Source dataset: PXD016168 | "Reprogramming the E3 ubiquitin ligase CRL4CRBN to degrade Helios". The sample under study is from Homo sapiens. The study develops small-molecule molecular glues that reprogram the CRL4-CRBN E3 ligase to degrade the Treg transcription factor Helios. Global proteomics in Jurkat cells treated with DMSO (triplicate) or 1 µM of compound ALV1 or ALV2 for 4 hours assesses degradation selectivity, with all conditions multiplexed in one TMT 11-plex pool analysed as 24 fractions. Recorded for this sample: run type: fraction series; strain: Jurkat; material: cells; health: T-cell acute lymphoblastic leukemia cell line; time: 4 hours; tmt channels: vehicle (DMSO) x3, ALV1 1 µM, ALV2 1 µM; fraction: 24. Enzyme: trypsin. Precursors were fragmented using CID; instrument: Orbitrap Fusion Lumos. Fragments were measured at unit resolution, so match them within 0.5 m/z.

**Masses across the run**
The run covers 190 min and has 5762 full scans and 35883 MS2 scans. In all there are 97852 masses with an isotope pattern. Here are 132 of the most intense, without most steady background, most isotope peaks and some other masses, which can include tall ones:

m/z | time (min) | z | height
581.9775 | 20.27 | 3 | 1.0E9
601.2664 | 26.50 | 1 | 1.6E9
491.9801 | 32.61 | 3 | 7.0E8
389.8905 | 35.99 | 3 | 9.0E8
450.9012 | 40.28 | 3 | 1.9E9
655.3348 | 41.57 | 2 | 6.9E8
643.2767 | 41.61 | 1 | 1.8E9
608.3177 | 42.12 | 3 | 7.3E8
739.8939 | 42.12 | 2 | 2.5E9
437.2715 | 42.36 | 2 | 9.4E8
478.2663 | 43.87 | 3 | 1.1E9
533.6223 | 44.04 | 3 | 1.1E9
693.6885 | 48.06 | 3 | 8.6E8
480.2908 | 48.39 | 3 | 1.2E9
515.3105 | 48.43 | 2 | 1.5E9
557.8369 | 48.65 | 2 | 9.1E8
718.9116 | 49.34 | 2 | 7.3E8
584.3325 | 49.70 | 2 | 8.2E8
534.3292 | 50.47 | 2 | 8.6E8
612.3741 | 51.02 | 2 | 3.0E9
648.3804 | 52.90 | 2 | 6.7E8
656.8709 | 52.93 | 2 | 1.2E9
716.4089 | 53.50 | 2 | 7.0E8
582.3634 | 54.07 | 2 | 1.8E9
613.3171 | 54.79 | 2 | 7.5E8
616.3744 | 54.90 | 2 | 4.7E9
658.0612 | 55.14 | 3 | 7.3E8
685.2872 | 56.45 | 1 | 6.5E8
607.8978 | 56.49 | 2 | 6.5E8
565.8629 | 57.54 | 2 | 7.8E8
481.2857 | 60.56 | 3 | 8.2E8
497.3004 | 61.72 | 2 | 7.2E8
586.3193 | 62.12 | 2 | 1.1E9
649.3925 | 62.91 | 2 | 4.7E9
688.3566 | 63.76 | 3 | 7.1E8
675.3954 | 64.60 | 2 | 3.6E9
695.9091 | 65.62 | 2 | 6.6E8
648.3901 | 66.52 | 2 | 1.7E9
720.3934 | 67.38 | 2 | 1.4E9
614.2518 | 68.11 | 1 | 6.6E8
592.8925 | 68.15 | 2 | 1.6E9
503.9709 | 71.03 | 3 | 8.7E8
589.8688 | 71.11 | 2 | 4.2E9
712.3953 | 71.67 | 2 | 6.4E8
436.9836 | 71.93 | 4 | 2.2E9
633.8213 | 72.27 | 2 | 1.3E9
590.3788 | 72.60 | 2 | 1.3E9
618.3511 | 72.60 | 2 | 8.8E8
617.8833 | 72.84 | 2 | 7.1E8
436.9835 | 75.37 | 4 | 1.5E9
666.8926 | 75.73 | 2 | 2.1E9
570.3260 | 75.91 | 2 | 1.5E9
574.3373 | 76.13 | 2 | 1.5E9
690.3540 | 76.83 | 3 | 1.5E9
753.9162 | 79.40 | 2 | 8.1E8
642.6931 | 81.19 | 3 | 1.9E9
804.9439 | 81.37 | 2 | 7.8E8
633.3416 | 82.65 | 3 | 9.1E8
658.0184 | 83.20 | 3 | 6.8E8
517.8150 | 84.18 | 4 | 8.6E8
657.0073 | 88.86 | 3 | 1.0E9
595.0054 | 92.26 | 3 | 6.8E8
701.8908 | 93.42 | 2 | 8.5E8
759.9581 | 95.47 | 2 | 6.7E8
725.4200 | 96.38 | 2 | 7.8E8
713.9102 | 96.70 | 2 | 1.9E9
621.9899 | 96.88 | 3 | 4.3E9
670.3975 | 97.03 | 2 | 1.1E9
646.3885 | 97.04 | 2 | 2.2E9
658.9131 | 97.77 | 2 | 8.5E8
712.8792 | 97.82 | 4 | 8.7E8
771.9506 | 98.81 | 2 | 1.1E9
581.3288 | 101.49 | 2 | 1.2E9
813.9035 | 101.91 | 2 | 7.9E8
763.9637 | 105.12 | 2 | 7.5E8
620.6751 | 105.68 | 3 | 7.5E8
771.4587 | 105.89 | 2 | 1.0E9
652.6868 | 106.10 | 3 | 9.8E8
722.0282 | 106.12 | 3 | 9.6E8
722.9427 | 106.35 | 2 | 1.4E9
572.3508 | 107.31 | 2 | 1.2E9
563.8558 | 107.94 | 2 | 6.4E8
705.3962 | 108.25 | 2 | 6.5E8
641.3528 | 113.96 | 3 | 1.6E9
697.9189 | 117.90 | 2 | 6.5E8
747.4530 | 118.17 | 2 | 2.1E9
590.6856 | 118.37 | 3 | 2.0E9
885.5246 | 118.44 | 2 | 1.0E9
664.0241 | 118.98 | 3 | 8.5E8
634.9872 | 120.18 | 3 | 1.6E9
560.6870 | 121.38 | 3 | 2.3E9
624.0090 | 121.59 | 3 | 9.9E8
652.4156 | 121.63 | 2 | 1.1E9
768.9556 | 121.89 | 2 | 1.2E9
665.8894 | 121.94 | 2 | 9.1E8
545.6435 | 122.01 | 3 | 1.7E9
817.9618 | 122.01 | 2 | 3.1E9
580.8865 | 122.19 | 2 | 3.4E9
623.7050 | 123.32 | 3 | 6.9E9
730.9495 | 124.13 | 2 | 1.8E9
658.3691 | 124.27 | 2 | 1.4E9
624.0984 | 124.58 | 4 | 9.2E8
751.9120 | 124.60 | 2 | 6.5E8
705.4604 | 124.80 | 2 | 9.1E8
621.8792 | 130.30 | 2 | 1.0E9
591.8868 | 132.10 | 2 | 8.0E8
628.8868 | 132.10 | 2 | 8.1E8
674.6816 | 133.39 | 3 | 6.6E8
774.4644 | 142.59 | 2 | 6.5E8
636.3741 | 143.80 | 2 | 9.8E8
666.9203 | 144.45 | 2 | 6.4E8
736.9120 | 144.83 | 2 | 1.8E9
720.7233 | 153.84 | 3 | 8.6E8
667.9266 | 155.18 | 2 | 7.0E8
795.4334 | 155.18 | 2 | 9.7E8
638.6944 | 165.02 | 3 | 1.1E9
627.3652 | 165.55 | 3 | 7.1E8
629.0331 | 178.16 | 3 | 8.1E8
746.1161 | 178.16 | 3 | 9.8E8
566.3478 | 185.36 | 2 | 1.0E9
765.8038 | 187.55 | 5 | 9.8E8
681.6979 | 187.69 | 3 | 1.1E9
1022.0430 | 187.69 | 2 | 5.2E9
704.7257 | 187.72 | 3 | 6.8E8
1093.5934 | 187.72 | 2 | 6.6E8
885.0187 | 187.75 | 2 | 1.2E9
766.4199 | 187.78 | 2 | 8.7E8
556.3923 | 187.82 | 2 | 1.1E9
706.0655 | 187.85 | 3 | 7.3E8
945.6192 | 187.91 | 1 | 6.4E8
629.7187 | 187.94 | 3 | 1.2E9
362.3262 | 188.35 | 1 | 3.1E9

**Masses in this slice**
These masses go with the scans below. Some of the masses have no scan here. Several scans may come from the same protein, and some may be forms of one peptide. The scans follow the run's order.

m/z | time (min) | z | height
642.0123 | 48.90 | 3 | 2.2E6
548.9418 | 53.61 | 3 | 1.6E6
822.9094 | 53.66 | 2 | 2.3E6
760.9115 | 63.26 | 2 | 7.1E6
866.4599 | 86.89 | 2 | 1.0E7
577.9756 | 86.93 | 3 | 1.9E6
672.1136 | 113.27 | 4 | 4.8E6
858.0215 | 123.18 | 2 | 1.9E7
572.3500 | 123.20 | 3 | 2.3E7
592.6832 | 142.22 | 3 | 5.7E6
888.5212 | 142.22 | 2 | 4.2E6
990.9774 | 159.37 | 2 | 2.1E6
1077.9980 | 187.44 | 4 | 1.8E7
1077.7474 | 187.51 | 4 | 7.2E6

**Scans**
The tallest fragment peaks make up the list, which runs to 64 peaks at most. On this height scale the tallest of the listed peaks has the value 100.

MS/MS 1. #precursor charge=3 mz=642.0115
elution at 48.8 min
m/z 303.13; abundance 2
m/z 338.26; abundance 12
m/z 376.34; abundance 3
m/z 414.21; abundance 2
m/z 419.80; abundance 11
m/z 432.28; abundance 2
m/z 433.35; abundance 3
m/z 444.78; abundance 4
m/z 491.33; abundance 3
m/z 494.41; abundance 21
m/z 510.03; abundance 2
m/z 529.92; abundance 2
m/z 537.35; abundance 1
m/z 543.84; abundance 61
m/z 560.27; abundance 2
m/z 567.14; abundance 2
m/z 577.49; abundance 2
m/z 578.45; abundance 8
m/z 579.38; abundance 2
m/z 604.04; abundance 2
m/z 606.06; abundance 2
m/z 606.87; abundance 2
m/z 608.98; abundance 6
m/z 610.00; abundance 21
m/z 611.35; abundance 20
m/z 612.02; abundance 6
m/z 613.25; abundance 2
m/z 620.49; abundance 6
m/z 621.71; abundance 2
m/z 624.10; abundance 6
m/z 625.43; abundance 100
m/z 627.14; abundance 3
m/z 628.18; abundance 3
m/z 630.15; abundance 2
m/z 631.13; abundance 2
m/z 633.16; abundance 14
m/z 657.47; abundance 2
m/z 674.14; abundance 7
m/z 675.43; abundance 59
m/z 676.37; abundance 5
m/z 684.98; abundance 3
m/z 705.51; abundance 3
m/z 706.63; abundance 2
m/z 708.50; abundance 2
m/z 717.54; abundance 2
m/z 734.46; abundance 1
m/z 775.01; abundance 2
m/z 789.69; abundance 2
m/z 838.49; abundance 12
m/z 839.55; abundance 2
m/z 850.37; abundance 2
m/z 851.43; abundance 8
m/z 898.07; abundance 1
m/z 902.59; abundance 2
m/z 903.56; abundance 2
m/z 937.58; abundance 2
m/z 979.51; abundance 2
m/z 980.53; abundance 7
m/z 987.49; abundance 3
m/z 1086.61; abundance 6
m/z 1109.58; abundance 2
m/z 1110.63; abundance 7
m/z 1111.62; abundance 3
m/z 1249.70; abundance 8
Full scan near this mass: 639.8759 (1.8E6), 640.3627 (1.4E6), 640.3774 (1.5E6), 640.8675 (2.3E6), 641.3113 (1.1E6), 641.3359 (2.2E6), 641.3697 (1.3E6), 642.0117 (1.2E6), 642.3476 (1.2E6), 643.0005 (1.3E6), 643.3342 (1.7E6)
Marked peaks: 376.34 y1 +K(tmt) | 491.33 y2 +D | 578.45 y3 +S | 675.43 y4 +P | 338.26 y4^2 | 838.49 y5 +Y | 419.80 y5^2 | 937.58 y6 +V | 444.78 b6^2 | 987.49 b7 +V | 494.41 b7^2 | 1086.61 b8 +V | 543.84 b8^2 | 1249.70 b9 +Y | 625.43 b9^2 | 674.14 b10^2 +P | 717.54 b11^2 +S | 611.35 b4-NH3 | 579.38 y3 iso1 | 676.37 y4 iso1 | 839.55 y5 iso1
Best candidate: (tmt)-HSSSPYVVYPSDK(tmt) (very strong)
From: Centrosomal protein of 57 kDa (CEP57, Q86XR8)

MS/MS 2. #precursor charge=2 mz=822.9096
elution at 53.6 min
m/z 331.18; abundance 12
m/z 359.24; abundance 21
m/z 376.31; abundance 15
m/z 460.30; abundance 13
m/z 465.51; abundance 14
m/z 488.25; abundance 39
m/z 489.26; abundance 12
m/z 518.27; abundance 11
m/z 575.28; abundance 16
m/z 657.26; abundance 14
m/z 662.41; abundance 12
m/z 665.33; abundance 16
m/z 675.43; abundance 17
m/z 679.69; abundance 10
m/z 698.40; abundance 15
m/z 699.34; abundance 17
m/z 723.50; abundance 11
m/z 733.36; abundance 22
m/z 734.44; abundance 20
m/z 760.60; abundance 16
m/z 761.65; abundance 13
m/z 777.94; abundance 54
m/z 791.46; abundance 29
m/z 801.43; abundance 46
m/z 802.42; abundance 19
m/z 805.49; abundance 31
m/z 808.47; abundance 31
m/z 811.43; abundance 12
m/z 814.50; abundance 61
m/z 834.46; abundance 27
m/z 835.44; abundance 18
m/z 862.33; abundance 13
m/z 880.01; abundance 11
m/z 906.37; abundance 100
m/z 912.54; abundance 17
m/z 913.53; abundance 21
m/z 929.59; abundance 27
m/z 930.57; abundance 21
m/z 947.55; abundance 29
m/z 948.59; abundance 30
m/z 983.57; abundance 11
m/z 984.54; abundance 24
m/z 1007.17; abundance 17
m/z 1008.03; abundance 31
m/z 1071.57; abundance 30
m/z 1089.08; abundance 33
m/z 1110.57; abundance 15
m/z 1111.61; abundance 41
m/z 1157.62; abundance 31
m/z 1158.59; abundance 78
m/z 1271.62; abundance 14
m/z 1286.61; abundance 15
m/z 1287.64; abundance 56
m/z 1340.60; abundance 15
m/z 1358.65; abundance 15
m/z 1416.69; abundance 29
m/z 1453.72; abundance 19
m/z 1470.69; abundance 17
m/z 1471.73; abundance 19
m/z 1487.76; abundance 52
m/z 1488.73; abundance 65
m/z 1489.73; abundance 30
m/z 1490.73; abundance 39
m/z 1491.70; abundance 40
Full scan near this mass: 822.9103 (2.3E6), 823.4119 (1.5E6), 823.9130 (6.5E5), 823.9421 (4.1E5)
Marked peaks: 698.40 y5 | 811.43 y6 +I | 912.54 y7 +T | 983.57 y8 +A | 1157.62 y10 +SS | 1286.61 y11 +E | 359.24 b1 +(tmt)-E | 488.25 b2 +E | 575.28 b3 +S | 662.41 b4 +S | 733.36 b5 +A | 834.46 b6 +T | 947.55 b7 +I | 1110.57 b8 +Y | 1470.69 b11 +C(cam)SI | 518.27 y4-NH3 | 929.59 b7-H2O | 331.18 a1 | 460.30 a2 | 489.26 b2 iso1 | 835.44 b6 iso1 | 930.57 b7-H2O iso1
Best candidate: (tmt)-EESSATIYC(cam)SIR (very strong)
From: T-lymphocyte surface antigen Ly-9 (LY9, Q9HBG7)

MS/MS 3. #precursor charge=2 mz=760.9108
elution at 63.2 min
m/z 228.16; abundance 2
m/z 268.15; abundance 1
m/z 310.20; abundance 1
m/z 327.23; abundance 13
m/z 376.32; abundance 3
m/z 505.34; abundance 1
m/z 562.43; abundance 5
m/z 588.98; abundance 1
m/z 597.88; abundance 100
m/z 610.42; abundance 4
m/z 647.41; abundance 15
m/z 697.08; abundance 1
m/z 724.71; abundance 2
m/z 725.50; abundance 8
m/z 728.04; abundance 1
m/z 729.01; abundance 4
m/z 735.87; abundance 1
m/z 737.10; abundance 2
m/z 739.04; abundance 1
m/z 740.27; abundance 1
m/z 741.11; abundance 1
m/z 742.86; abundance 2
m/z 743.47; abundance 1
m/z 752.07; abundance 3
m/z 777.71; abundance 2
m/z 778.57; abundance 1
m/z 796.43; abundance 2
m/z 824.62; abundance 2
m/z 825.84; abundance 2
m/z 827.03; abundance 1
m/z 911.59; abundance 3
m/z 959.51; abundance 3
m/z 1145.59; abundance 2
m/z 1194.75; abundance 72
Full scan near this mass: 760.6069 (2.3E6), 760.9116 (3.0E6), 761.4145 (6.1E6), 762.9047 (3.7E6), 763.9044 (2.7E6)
Marked peaks: 376.32 y1 +K(tmt) | 505.34 y2 +E | 562.43 y3 +G | 725.50 y4 +Y | 911.59 y6 +SV | 1194.75 y9 +PGE | 597.88 y9^2 | 647.41 y10^2 +V | 327.23 b3 +NLV | 610.42 b6 +PGE | 796.43 b8 +SV | 959.51 b9 +Y | 1145.59 b11 +GE | 310.20 b3-NH3 | 752.07 precursor-H2O^2
Best candidate: NLVPGESVYGEK(tmt) (very strong)
From: rRNA 2'-O-methyltransferase fibrillarin (FBL, P22087)

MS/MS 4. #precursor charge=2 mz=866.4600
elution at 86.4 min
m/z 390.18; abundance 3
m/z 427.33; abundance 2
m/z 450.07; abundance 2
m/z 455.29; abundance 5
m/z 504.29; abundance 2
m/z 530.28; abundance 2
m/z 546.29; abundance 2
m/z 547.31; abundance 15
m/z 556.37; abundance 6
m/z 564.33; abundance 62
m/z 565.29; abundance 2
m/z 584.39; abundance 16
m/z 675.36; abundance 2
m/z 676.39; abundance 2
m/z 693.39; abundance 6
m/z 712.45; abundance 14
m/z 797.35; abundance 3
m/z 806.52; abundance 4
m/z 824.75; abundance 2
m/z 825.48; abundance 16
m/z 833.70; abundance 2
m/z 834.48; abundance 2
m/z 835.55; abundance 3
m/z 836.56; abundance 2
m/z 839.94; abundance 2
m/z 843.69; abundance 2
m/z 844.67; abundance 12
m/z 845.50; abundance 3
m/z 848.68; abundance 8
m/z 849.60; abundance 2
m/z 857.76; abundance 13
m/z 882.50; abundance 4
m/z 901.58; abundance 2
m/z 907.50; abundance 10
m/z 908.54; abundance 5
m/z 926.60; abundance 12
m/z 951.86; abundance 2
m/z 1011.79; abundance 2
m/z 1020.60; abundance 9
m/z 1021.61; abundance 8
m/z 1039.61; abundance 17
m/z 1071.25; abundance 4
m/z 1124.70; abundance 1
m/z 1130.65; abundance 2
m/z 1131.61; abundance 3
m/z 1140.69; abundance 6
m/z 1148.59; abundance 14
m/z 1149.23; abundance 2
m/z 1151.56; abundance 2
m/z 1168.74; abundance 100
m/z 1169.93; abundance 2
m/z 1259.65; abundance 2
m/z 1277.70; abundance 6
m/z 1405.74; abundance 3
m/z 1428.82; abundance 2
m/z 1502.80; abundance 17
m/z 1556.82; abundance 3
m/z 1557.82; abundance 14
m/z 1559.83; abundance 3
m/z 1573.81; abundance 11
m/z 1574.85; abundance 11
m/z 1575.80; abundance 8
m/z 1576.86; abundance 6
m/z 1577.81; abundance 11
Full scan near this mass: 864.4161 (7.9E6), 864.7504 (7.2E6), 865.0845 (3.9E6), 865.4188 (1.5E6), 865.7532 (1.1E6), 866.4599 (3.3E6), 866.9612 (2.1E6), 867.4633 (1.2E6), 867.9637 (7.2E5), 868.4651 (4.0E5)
Marked peaks: 564.33 y4 | 693.39 y5 +E | 806.52 y6 +L | 907.50 y7 +T | 1020.60 y8 +L | 1148.59 y9 +Q | 1277.70 y10 +E | 1405.74 y11 +Q | 455.29 b2 +(tmt)-PQ | 584.39 b3 +E | 712.45 b4 +Q | 825.48 b5 +L | 926.60 b6 +T | 1039.61 b7 +L | 1168.74 b8 +E | 1428.82 b10 +PY | 1557.82 b11 +E | 546.29 y4-H2O | 547.31 y4-NH3 | 675.36 y5-H2O | 1130.65 y9-H2O | 1131.61 y9-NH3 | 1259.65 y10-H2O | 427.33 a2 | 556.37 a3 | 1140.69 a8 | 857.76 precursor-H2O^2 | 565.29 y4 iso1 | 1169.93 b8 iso1
Best candidate: (tmt)-PQEQLTLEPYER (very strong)
From: rRNA 2'-O-methyltransferase fibrillarin (FBL, P22087) (or a close relative)

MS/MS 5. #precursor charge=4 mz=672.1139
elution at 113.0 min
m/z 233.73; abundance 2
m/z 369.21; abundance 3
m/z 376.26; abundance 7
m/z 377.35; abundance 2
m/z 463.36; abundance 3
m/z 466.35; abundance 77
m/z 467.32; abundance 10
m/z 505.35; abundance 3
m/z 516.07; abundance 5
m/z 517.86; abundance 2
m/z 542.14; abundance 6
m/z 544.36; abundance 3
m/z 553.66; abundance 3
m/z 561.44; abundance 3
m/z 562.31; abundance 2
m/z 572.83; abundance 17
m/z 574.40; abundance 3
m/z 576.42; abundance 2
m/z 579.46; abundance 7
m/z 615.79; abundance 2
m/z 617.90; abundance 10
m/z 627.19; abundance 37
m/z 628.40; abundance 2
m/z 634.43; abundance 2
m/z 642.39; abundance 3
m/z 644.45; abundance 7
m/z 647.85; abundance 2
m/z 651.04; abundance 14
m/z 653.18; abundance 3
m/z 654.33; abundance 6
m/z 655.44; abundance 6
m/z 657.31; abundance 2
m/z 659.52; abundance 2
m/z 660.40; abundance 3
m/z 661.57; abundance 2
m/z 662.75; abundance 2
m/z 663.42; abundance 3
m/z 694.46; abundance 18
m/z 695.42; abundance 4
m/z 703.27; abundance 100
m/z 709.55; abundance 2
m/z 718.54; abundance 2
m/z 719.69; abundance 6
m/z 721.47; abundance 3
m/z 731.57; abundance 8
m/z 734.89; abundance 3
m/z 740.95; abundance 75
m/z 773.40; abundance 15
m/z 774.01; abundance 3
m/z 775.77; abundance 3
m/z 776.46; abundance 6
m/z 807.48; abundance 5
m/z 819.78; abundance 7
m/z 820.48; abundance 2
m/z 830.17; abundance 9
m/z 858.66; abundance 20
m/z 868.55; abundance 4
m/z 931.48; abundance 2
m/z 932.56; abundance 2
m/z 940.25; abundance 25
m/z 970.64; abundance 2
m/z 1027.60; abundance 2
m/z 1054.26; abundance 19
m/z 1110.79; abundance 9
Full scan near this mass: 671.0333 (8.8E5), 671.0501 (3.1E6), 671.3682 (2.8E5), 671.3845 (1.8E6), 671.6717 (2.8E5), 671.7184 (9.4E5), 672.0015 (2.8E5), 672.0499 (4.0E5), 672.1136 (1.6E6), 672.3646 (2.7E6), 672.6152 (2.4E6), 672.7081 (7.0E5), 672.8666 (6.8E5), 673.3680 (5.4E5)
Marked peaks: 369.21 y3 +PPR | 466.35 y4 +P | 579.46 y5 +L | 694.46 y6 +D | 807.48 y7 +I | 970.64 y8 +Y | 1027.60 y9 +G | 830.17 b13^2 | 858.66 b14^2 +G | 572.83 b14^3 | 940.25 b15^2 +Y | 627.19 b15^3 | 1054.26 b17^2 +ID | 703.27 b17^3 | 1110.79 b18^2 +L | 740.95 b18^3 | 561.44 y5-H2O | 773.40 b12^2 or b19^3
Best candidate: (tmt)-QHEAQHGVTSLQLGYIDLPPPR (very strong)
From: POZ-, AT hook-, and zinc finger-containing protein 1 (PATZ1, Q9HBE1)

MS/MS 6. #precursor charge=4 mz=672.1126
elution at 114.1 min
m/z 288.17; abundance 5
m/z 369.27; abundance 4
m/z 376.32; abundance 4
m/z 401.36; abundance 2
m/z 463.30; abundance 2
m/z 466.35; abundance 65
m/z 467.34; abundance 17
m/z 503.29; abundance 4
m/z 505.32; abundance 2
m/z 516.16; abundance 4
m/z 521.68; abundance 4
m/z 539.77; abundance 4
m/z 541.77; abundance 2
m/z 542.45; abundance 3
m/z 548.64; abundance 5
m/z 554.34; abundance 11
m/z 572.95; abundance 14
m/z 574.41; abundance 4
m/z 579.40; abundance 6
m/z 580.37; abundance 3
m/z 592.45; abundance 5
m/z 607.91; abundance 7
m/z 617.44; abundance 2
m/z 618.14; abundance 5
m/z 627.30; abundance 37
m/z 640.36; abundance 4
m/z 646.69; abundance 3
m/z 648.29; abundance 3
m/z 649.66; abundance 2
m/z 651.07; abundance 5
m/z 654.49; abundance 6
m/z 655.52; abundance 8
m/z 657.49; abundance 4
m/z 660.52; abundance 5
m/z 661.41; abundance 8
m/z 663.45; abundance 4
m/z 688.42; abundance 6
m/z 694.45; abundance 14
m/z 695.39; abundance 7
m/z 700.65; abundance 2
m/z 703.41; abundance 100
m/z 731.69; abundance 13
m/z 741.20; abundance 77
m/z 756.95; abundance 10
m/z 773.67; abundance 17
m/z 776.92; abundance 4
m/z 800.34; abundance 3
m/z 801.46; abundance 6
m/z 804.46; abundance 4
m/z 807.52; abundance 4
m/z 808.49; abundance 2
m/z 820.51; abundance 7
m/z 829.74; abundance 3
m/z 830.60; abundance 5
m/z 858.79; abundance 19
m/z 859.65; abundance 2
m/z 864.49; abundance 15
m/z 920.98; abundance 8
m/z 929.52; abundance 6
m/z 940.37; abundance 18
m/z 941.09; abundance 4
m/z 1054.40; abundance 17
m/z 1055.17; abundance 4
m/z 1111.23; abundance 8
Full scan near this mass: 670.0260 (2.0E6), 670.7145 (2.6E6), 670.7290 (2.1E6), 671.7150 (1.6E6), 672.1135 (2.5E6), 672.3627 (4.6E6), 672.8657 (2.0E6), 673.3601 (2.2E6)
Same precursor as scan 5. The peaks in common include that scan's b17^2, b17^3, b18^3, y3, y4, y5, y6 and y7.
Marked peaks: 369.27 y3 +PPR | 466.35 y4 +P | 579.40 y5 +L | 694.45 y6 +D | 807.52 y7 +I | 773.67 b12^2 | 858.79 b14^2 +LG | 572.95 b14^3 | 940.37 b15^2 +Y | 627.30 b15^3 | 1054.40 b17^2 +ID | 703.41 b17^3 | 741.20 b18^3 +L | 808.49 y7 iso1
Best candidate: (tmt)-QHEAQHGVTSLQLGYIDLPPPR (very strong)
From: POZ-, AT hook-, and zinc finger-containing protein 1 (PATZ1, Q9HBE1)

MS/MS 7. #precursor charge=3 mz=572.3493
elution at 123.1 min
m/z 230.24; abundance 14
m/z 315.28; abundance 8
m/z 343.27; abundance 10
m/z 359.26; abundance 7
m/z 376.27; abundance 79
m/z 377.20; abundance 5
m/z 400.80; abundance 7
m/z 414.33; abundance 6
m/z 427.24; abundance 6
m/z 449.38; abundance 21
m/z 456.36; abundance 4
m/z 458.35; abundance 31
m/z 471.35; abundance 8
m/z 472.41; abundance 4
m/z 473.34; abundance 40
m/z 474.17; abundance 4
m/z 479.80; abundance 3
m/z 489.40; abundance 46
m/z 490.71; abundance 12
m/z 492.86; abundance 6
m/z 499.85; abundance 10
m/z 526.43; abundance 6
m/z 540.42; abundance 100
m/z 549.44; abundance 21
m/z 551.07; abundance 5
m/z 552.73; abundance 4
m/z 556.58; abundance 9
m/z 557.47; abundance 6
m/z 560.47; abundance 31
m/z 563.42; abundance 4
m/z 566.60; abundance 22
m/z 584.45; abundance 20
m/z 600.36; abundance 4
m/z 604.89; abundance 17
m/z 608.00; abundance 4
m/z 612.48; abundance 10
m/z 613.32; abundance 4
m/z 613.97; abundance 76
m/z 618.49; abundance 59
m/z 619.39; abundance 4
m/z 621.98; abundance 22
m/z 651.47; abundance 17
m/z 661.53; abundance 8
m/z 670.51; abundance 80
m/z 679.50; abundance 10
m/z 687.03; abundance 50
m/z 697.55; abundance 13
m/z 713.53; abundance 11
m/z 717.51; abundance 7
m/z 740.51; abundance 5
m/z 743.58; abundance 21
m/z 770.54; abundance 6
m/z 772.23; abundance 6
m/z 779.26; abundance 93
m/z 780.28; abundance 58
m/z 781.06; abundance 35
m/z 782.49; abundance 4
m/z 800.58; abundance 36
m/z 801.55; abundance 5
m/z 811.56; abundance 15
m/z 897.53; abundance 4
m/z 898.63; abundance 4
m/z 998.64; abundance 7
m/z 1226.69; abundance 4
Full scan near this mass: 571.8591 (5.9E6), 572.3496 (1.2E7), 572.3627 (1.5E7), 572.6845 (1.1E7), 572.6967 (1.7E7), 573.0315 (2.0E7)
Marked peaks: 376.27 y1 +K(tmt) | 489.40 y2 +L | 618.49 y3 +E | 717.51 y4 +V | 458.35 y6^2 +PT | 687.03 y10^2 | 343.27 b1 +(tmt)-L | 456.36 b2 +I | 584.45 b3 +Q | 713.53 b4 +E | 800.58 b5 +S | 897.53 b6 +P | 998.64 b7 +T | 499.85 b7^2 | 549.44 b8^2 +V | 1226.69 b9 +E | 613.97 b9^2 | 670.51 b10^2 +L | 471.35 y2-H2O | 600.36 y3-H2O | 898.63 y6-NH3 | 492.86 y7-H2O^2 | 782.49 b5-H2O | 540.42 b8-H2O^2 | 604.89 b9-H2O^2 | 661.53 b10-H2O^2 | 315.28 a1 | 449.38 b6^2 or y6-H2O^2 | 377.20 y1 iso1 | 619.39 y3 iso1
Best candidate: (tmt)-LIQESPTVELK(tmt) (very strong)
From: Centrosomal protein of 57 kDa (CEP57, Q86XR8)

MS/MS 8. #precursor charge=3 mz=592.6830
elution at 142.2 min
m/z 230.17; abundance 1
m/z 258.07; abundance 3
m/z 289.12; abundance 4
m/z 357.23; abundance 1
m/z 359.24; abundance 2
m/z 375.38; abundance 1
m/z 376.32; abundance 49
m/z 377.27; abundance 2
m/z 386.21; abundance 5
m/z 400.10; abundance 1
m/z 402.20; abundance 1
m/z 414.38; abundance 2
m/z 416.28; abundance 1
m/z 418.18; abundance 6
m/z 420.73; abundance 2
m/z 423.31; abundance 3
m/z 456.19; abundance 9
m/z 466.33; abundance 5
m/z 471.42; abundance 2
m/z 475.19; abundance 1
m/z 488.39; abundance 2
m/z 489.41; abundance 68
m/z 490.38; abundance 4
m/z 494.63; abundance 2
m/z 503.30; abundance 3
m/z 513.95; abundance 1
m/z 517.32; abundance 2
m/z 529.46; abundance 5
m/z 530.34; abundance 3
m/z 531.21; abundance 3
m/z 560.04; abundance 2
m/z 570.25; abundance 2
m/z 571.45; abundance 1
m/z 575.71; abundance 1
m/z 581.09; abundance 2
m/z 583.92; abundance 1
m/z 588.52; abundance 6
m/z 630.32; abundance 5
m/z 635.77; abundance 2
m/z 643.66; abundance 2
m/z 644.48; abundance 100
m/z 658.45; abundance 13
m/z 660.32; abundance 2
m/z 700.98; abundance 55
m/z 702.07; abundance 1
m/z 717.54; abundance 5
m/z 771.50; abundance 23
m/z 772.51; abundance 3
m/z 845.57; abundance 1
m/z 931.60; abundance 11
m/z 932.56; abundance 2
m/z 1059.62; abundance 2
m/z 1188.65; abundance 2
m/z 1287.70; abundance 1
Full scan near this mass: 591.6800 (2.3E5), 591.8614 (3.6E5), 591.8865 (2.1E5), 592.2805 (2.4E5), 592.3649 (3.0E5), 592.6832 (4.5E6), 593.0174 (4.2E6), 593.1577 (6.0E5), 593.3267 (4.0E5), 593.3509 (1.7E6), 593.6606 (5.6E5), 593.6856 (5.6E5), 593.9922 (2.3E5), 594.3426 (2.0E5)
Marked peaks: 376.32 y1 +K(tmt) | 489.41 y2 +I | 588.52 y3 +V | 717.54 y4 +E | 845.57 y5 +Q | 423.31 y5^2 | 503.30 y6^2 +C(cam) | 416.28 b2 +(tmt)-SV | 529.46 b3 +I | 658.45 b4 +E | 771.50 b5 +I | 386.21 b5^2 | 931.60 b6 +C(cam) | 466.33 b6^2 | 1059.62 b7 +Q | 1188.65 b8 +E | 1287.70 b9 +V | 644.48 b9^2 | 700.98 b10^2 +I | 414.38 y5-H2O^2 | 490.38 y2 iso1 | 772.51 b5 iso1 | 932.56 b6 iso1
Best candidate: (tmt)-SVIEIC(cam)QEVIK(tmt) (very strong)
From: POZ-, AT hook-, and zinc finger-containing protein 1 (PATZ1, Q9HBE1)

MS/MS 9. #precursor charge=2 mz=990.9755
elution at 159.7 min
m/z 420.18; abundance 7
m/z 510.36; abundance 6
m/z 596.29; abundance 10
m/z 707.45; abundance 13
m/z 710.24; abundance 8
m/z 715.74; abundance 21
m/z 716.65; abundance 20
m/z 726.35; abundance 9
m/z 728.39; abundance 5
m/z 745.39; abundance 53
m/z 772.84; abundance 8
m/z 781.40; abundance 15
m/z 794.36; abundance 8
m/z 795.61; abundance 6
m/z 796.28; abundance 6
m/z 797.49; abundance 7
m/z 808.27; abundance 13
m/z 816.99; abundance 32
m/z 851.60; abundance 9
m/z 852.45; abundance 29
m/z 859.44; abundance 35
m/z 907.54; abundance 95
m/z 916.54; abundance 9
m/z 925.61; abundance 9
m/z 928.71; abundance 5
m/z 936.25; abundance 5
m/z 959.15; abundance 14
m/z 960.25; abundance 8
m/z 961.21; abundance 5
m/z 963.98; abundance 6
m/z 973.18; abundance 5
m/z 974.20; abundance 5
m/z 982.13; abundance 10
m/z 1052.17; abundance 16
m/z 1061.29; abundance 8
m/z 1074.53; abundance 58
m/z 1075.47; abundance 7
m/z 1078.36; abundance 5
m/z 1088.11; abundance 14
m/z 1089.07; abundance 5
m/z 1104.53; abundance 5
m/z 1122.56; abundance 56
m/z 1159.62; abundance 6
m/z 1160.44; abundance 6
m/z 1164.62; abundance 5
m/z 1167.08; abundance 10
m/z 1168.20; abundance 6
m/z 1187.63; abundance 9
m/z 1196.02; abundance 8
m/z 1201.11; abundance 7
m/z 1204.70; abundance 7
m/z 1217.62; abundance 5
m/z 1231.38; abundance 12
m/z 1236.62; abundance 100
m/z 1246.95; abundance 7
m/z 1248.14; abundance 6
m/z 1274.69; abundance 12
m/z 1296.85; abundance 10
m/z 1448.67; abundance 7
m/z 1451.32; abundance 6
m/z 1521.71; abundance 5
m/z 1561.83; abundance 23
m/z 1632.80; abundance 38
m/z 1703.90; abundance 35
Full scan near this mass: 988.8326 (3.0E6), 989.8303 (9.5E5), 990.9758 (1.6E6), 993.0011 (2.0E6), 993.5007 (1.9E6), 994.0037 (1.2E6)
Marked peaks: 420.18 y4 | 745.39 y7 +PDL | 859.44 y8 +N | 1074.53 y10 +SQ | 1187.63 y11 +L | 1274.69 y12 +S | 707.45 b4 | 794.36 b5 +S | 907.54 b6 +L | 1122.56 b8 +SQ | 1236.62 b9 +N | 1448.67 b11 +PD | 1561.83 b12 +L | 1632.80 b13 +A | 1703.90 b14 +A | 728.39 y7-NH3 | 1104.53 b8-H2O | 982.13 precursor-H2O^2 | 1075.47 y10 iso1
Best candidate: (tmt)-SMMQSLSQNPDLAAQM (very strong)
From: Ubiquilin-2 (UBQLN2, Q9UHD9) (or a close relative)

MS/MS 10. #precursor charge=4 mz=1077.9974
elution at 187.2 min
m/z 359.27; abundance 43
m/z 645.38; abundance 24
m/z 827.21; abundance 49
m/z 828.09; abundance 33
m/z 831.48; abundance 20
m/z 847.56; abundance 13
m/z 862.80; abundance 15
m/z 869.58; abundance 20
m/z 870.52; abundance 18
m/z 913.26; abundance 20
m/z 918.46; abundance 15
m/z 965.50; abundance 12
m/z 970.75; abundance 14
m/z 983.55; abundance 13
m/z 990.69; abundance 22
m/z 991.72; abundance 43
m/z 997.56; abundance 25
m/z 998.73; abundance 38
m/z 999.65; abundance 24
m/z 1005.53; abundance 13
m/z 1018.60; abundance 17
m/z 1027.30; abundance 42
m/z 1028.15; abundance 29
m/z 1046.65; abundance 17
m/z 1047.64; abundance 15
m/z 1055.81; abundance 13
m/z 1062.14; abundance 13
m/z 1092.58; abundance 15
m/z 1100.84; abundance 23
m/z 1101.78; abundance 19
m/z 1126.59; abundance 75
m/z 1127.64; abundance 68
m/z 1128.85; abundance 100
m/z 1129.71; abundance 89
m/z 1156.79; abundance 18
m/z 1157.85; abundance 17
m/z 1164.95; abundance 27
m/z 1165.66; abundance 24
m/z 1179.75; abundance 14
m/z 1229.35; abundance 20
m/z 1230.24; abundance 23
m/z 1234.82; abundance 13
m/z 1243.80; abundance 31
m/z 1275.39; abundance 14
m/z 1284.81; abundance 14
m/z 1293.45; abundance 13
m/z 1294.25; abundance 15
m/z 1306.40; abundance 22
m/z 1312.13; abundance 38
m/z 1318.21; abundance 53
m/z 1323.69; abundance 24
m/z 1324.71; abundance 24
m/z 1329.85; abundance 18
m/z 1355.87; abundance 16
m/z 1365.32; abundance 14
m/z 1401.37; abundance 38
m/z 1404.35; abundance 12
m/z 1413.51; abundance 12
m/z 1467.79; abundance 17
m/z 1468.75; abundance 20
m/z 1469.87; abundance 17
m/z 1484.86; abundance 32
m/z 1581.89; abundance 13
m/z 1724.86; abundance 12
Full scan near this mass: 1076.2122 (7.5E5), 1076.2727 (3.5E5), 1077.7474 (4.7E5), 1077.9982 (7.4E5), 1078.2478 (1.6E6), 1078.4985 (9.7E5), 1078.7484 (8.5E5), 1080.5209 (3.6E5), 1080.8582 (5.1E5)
Marked peaks: 359.27 y3 +PSR | 645.38 y6 +GTQ | 831.48 y8 +GE | 918.46 y9 +S | 1005.53 y10 +S | 1092.58 y11 +S | 1323.69 y14 +GSS | 913.26 y19^2 | 998.73 y21^2 +GN | 1027.30 y22^2 +G | 1100.84 y23^2 +F | 1164.95 y24^2 +Q | 1229.35 y25^2 +E | 1293.45 y26^2 +Q | 869.58 b5 | 997.56 b6 +Q | 1126.59 b7 +E | 1467.79 b10 +PML | 1581.89 b11 +N | 1468.75 y30-H2O^2 | 1355.87 b22-H2O^2 or y28-NH3^2 | 1127.64 b7 iso1 | 1324.71 y14 iso1
Best candidate: (tmt)-M(ox)YTDIQEPMLNAAQEQFGGNPFASVGSSSSSGEGTQPSR isolated at M+1 (moderate); (tmt)-M(ox)YTDIQEPMLN(deam)AAQEQFGGNPFASVGSSSSSGEGTQPSR (very weak)
From: Ubiquilin-2 (UBQLN2, Q9UHD9), if the peptide is right

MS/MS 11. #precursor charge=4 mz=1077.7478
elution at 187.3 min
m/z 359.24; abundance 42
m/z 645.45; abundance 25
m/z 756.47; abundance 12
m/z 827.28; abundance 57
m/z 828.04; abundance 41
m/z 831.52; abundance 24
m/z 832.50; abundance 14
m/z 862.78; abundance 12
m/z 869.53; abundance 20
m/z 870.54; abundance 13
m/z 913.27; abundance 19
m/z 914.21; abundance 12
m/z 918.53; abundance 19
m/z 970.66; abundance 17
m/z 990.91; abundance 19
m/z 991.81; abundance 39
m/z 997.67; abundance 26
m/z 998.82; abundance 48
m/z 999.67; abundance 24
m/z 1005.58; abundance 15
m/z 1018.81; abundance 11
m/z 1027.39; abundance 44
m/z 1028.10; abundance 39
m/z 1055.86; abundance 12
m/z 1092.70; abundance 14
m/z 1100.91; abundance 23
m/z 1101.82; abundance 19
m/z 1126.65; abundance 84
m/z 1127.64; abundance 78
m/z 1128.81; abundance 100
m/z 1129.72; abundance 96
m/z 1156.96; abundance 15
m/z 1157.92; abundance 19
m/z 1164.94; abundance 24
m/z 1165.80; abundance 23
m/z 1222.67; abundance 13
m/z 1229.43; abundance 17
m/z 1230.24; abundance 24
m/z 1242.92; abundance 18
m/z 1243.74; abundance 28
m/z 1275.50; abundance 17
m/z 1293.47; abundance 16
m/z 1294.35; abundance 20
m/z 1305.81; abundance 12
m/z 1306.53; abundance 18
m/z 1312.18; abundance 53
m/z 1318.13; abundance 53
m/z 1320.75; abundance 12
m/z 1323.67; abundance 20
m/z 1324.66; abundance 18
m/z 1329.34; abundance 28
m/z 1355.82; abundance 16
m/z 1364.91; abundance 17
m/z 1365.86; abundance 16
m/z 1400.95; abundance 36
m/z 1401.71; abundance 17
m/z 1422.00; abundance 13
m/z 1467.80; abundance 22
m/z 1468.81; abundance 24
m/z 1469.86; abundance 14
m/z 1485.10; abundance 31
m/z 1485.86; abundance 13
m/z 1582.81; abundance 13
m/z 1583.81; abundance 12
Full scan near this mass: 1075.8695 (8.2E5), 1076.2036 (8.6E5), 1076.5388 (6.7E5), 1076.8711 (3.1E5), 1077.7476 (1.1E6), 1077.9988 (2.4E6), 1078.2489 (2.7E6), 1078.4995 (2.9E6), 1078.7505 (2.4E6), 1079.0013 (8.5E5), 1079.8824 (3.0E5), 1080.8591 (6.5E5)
Marked peaks: 359.24 y3 +PSR | 645.45 y6 +GTQ | 831.52 y8 +GE | 918.53 y9 +S | 1005.58 y10 +S | 1092.70 y11 +S | 1323.67 y14 +GSS | 913.27 y19^2 | 998.82 y21^2 +GN | 1027.39 y22^2 +G | 1100.91 y23^2 +F | 1164.94 y24^2 +Q | 1229.43 y25^2 +E | 1293.47 y26^2 +Q | 756.47 b4 | 869.53 b5 +I | 997.67 b6 +Q | 1126.65 b7 +E | 1467.80 b10 +PML | 1128.81 b17^2 | 1242.92 b20^2 +GGN | 1364.91 b22^2 +PF | 1468.81 y30-H2O^2 | 1582.81 y32-H2O^2 | 832.50 y8 iso1 | 870.54 b5 iso1 | 1324.66 y14 iso1
Best candidate: (tmt)-M(ox)YTDIQEPMLNAAQEQFGGNPFASVGSSSSSGEGTQPSR (very strong)
From: Ubiquilin-2 (UBQLN2, Q9UHD9)

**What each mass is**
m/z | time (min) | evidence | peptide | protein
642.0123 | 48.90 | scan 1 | (tmt)-HSSSPYVVYPSDK(tmt) | CEP57
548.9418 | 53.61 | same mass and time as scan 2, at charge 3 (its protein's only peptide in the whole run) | (tmt)-EESSATIYC(cam)SIR | LY9 (rests on one peptide)
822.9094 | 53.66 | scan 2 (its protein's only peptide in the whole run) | (tmt)-EESSATIYC(cam)SIR | LY9 (rests on one peptide)
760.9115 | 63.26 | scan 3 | NLVPGESVYGEK(tmt) | FBL
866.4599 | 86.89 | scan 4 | (tmt)-PQEQLTLEPYER | FBL (or a close relative)
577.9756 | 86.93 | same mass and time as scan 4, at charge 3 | (tmt)-PQEQLTLEPYER | FBL (or a close relative)
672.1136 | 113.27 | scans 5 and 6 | (tmt)-QHEAQHGVTSLQLGYIDLPPPR | PATZ1
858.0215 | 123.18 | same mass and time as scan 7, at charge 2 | (tmt)-LIQESPTVELK(tmt) | CEP57
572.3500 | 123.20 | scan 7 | (tmt)-LIQESPTVELK(tmt) | CEP57
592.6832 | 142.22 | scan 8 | (tmt)-SVIEIC(cam)QEVIK(tmt) | PATZ1
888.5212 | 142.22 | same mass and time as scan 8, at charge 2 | (tmt)-SVIEIC(cam)QEVIK(tmt) | PATZ1
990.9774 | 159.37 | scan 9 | (tmt)-SMMQSLSQNPDLAAQM | UBQLN2 (or a close relative)
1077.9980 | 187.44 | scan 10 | (tmt)-M(ox)YTDIQEPMLNAAQEQFGGNPFASVGSSSSSGEGTQPSR isolated at M+1 (uncertain) | UBQLN2, if the peptide is right
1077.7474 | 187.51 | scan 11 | (tmt)-M(ox)YTDIQEPMLNAAQEQFGGNPFASVGSSSSSGEGTQPSR | UBQLN2

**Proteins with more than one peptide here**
- Scans 1 and 7: 2 peptides of Centrosomal protein of 57 kDa (CEP57, Q86XR8). These scans cover residues 31-43 and 384-394 of its 500 residues.
- Scans 3 and 4: 2 peptides of rRNA 2'-O-methyltransferase fibrillarin (FBL, P22087). These scans cover residues 110-121 and 293-304 of its 321 residues. 1 of the peptides could also come from a close relative.
- Scans 5, 6 and 8: 2 peptides of POZ-, AT hook-, and zinc finger-containing protein 1 (PATZ1, Q9HBE1). These scans cover residues 147-157 and 309-330 of its 687 residues.
- Scans 9 and 11: 2 peptides of Ubiquilin-2 (UBQLN2, Q9UHD9). These scans cover residues 271-309 and 394-409 of its 624 residues. 1 of the peptides could also come from a close relative. Scan 10 may belong here too.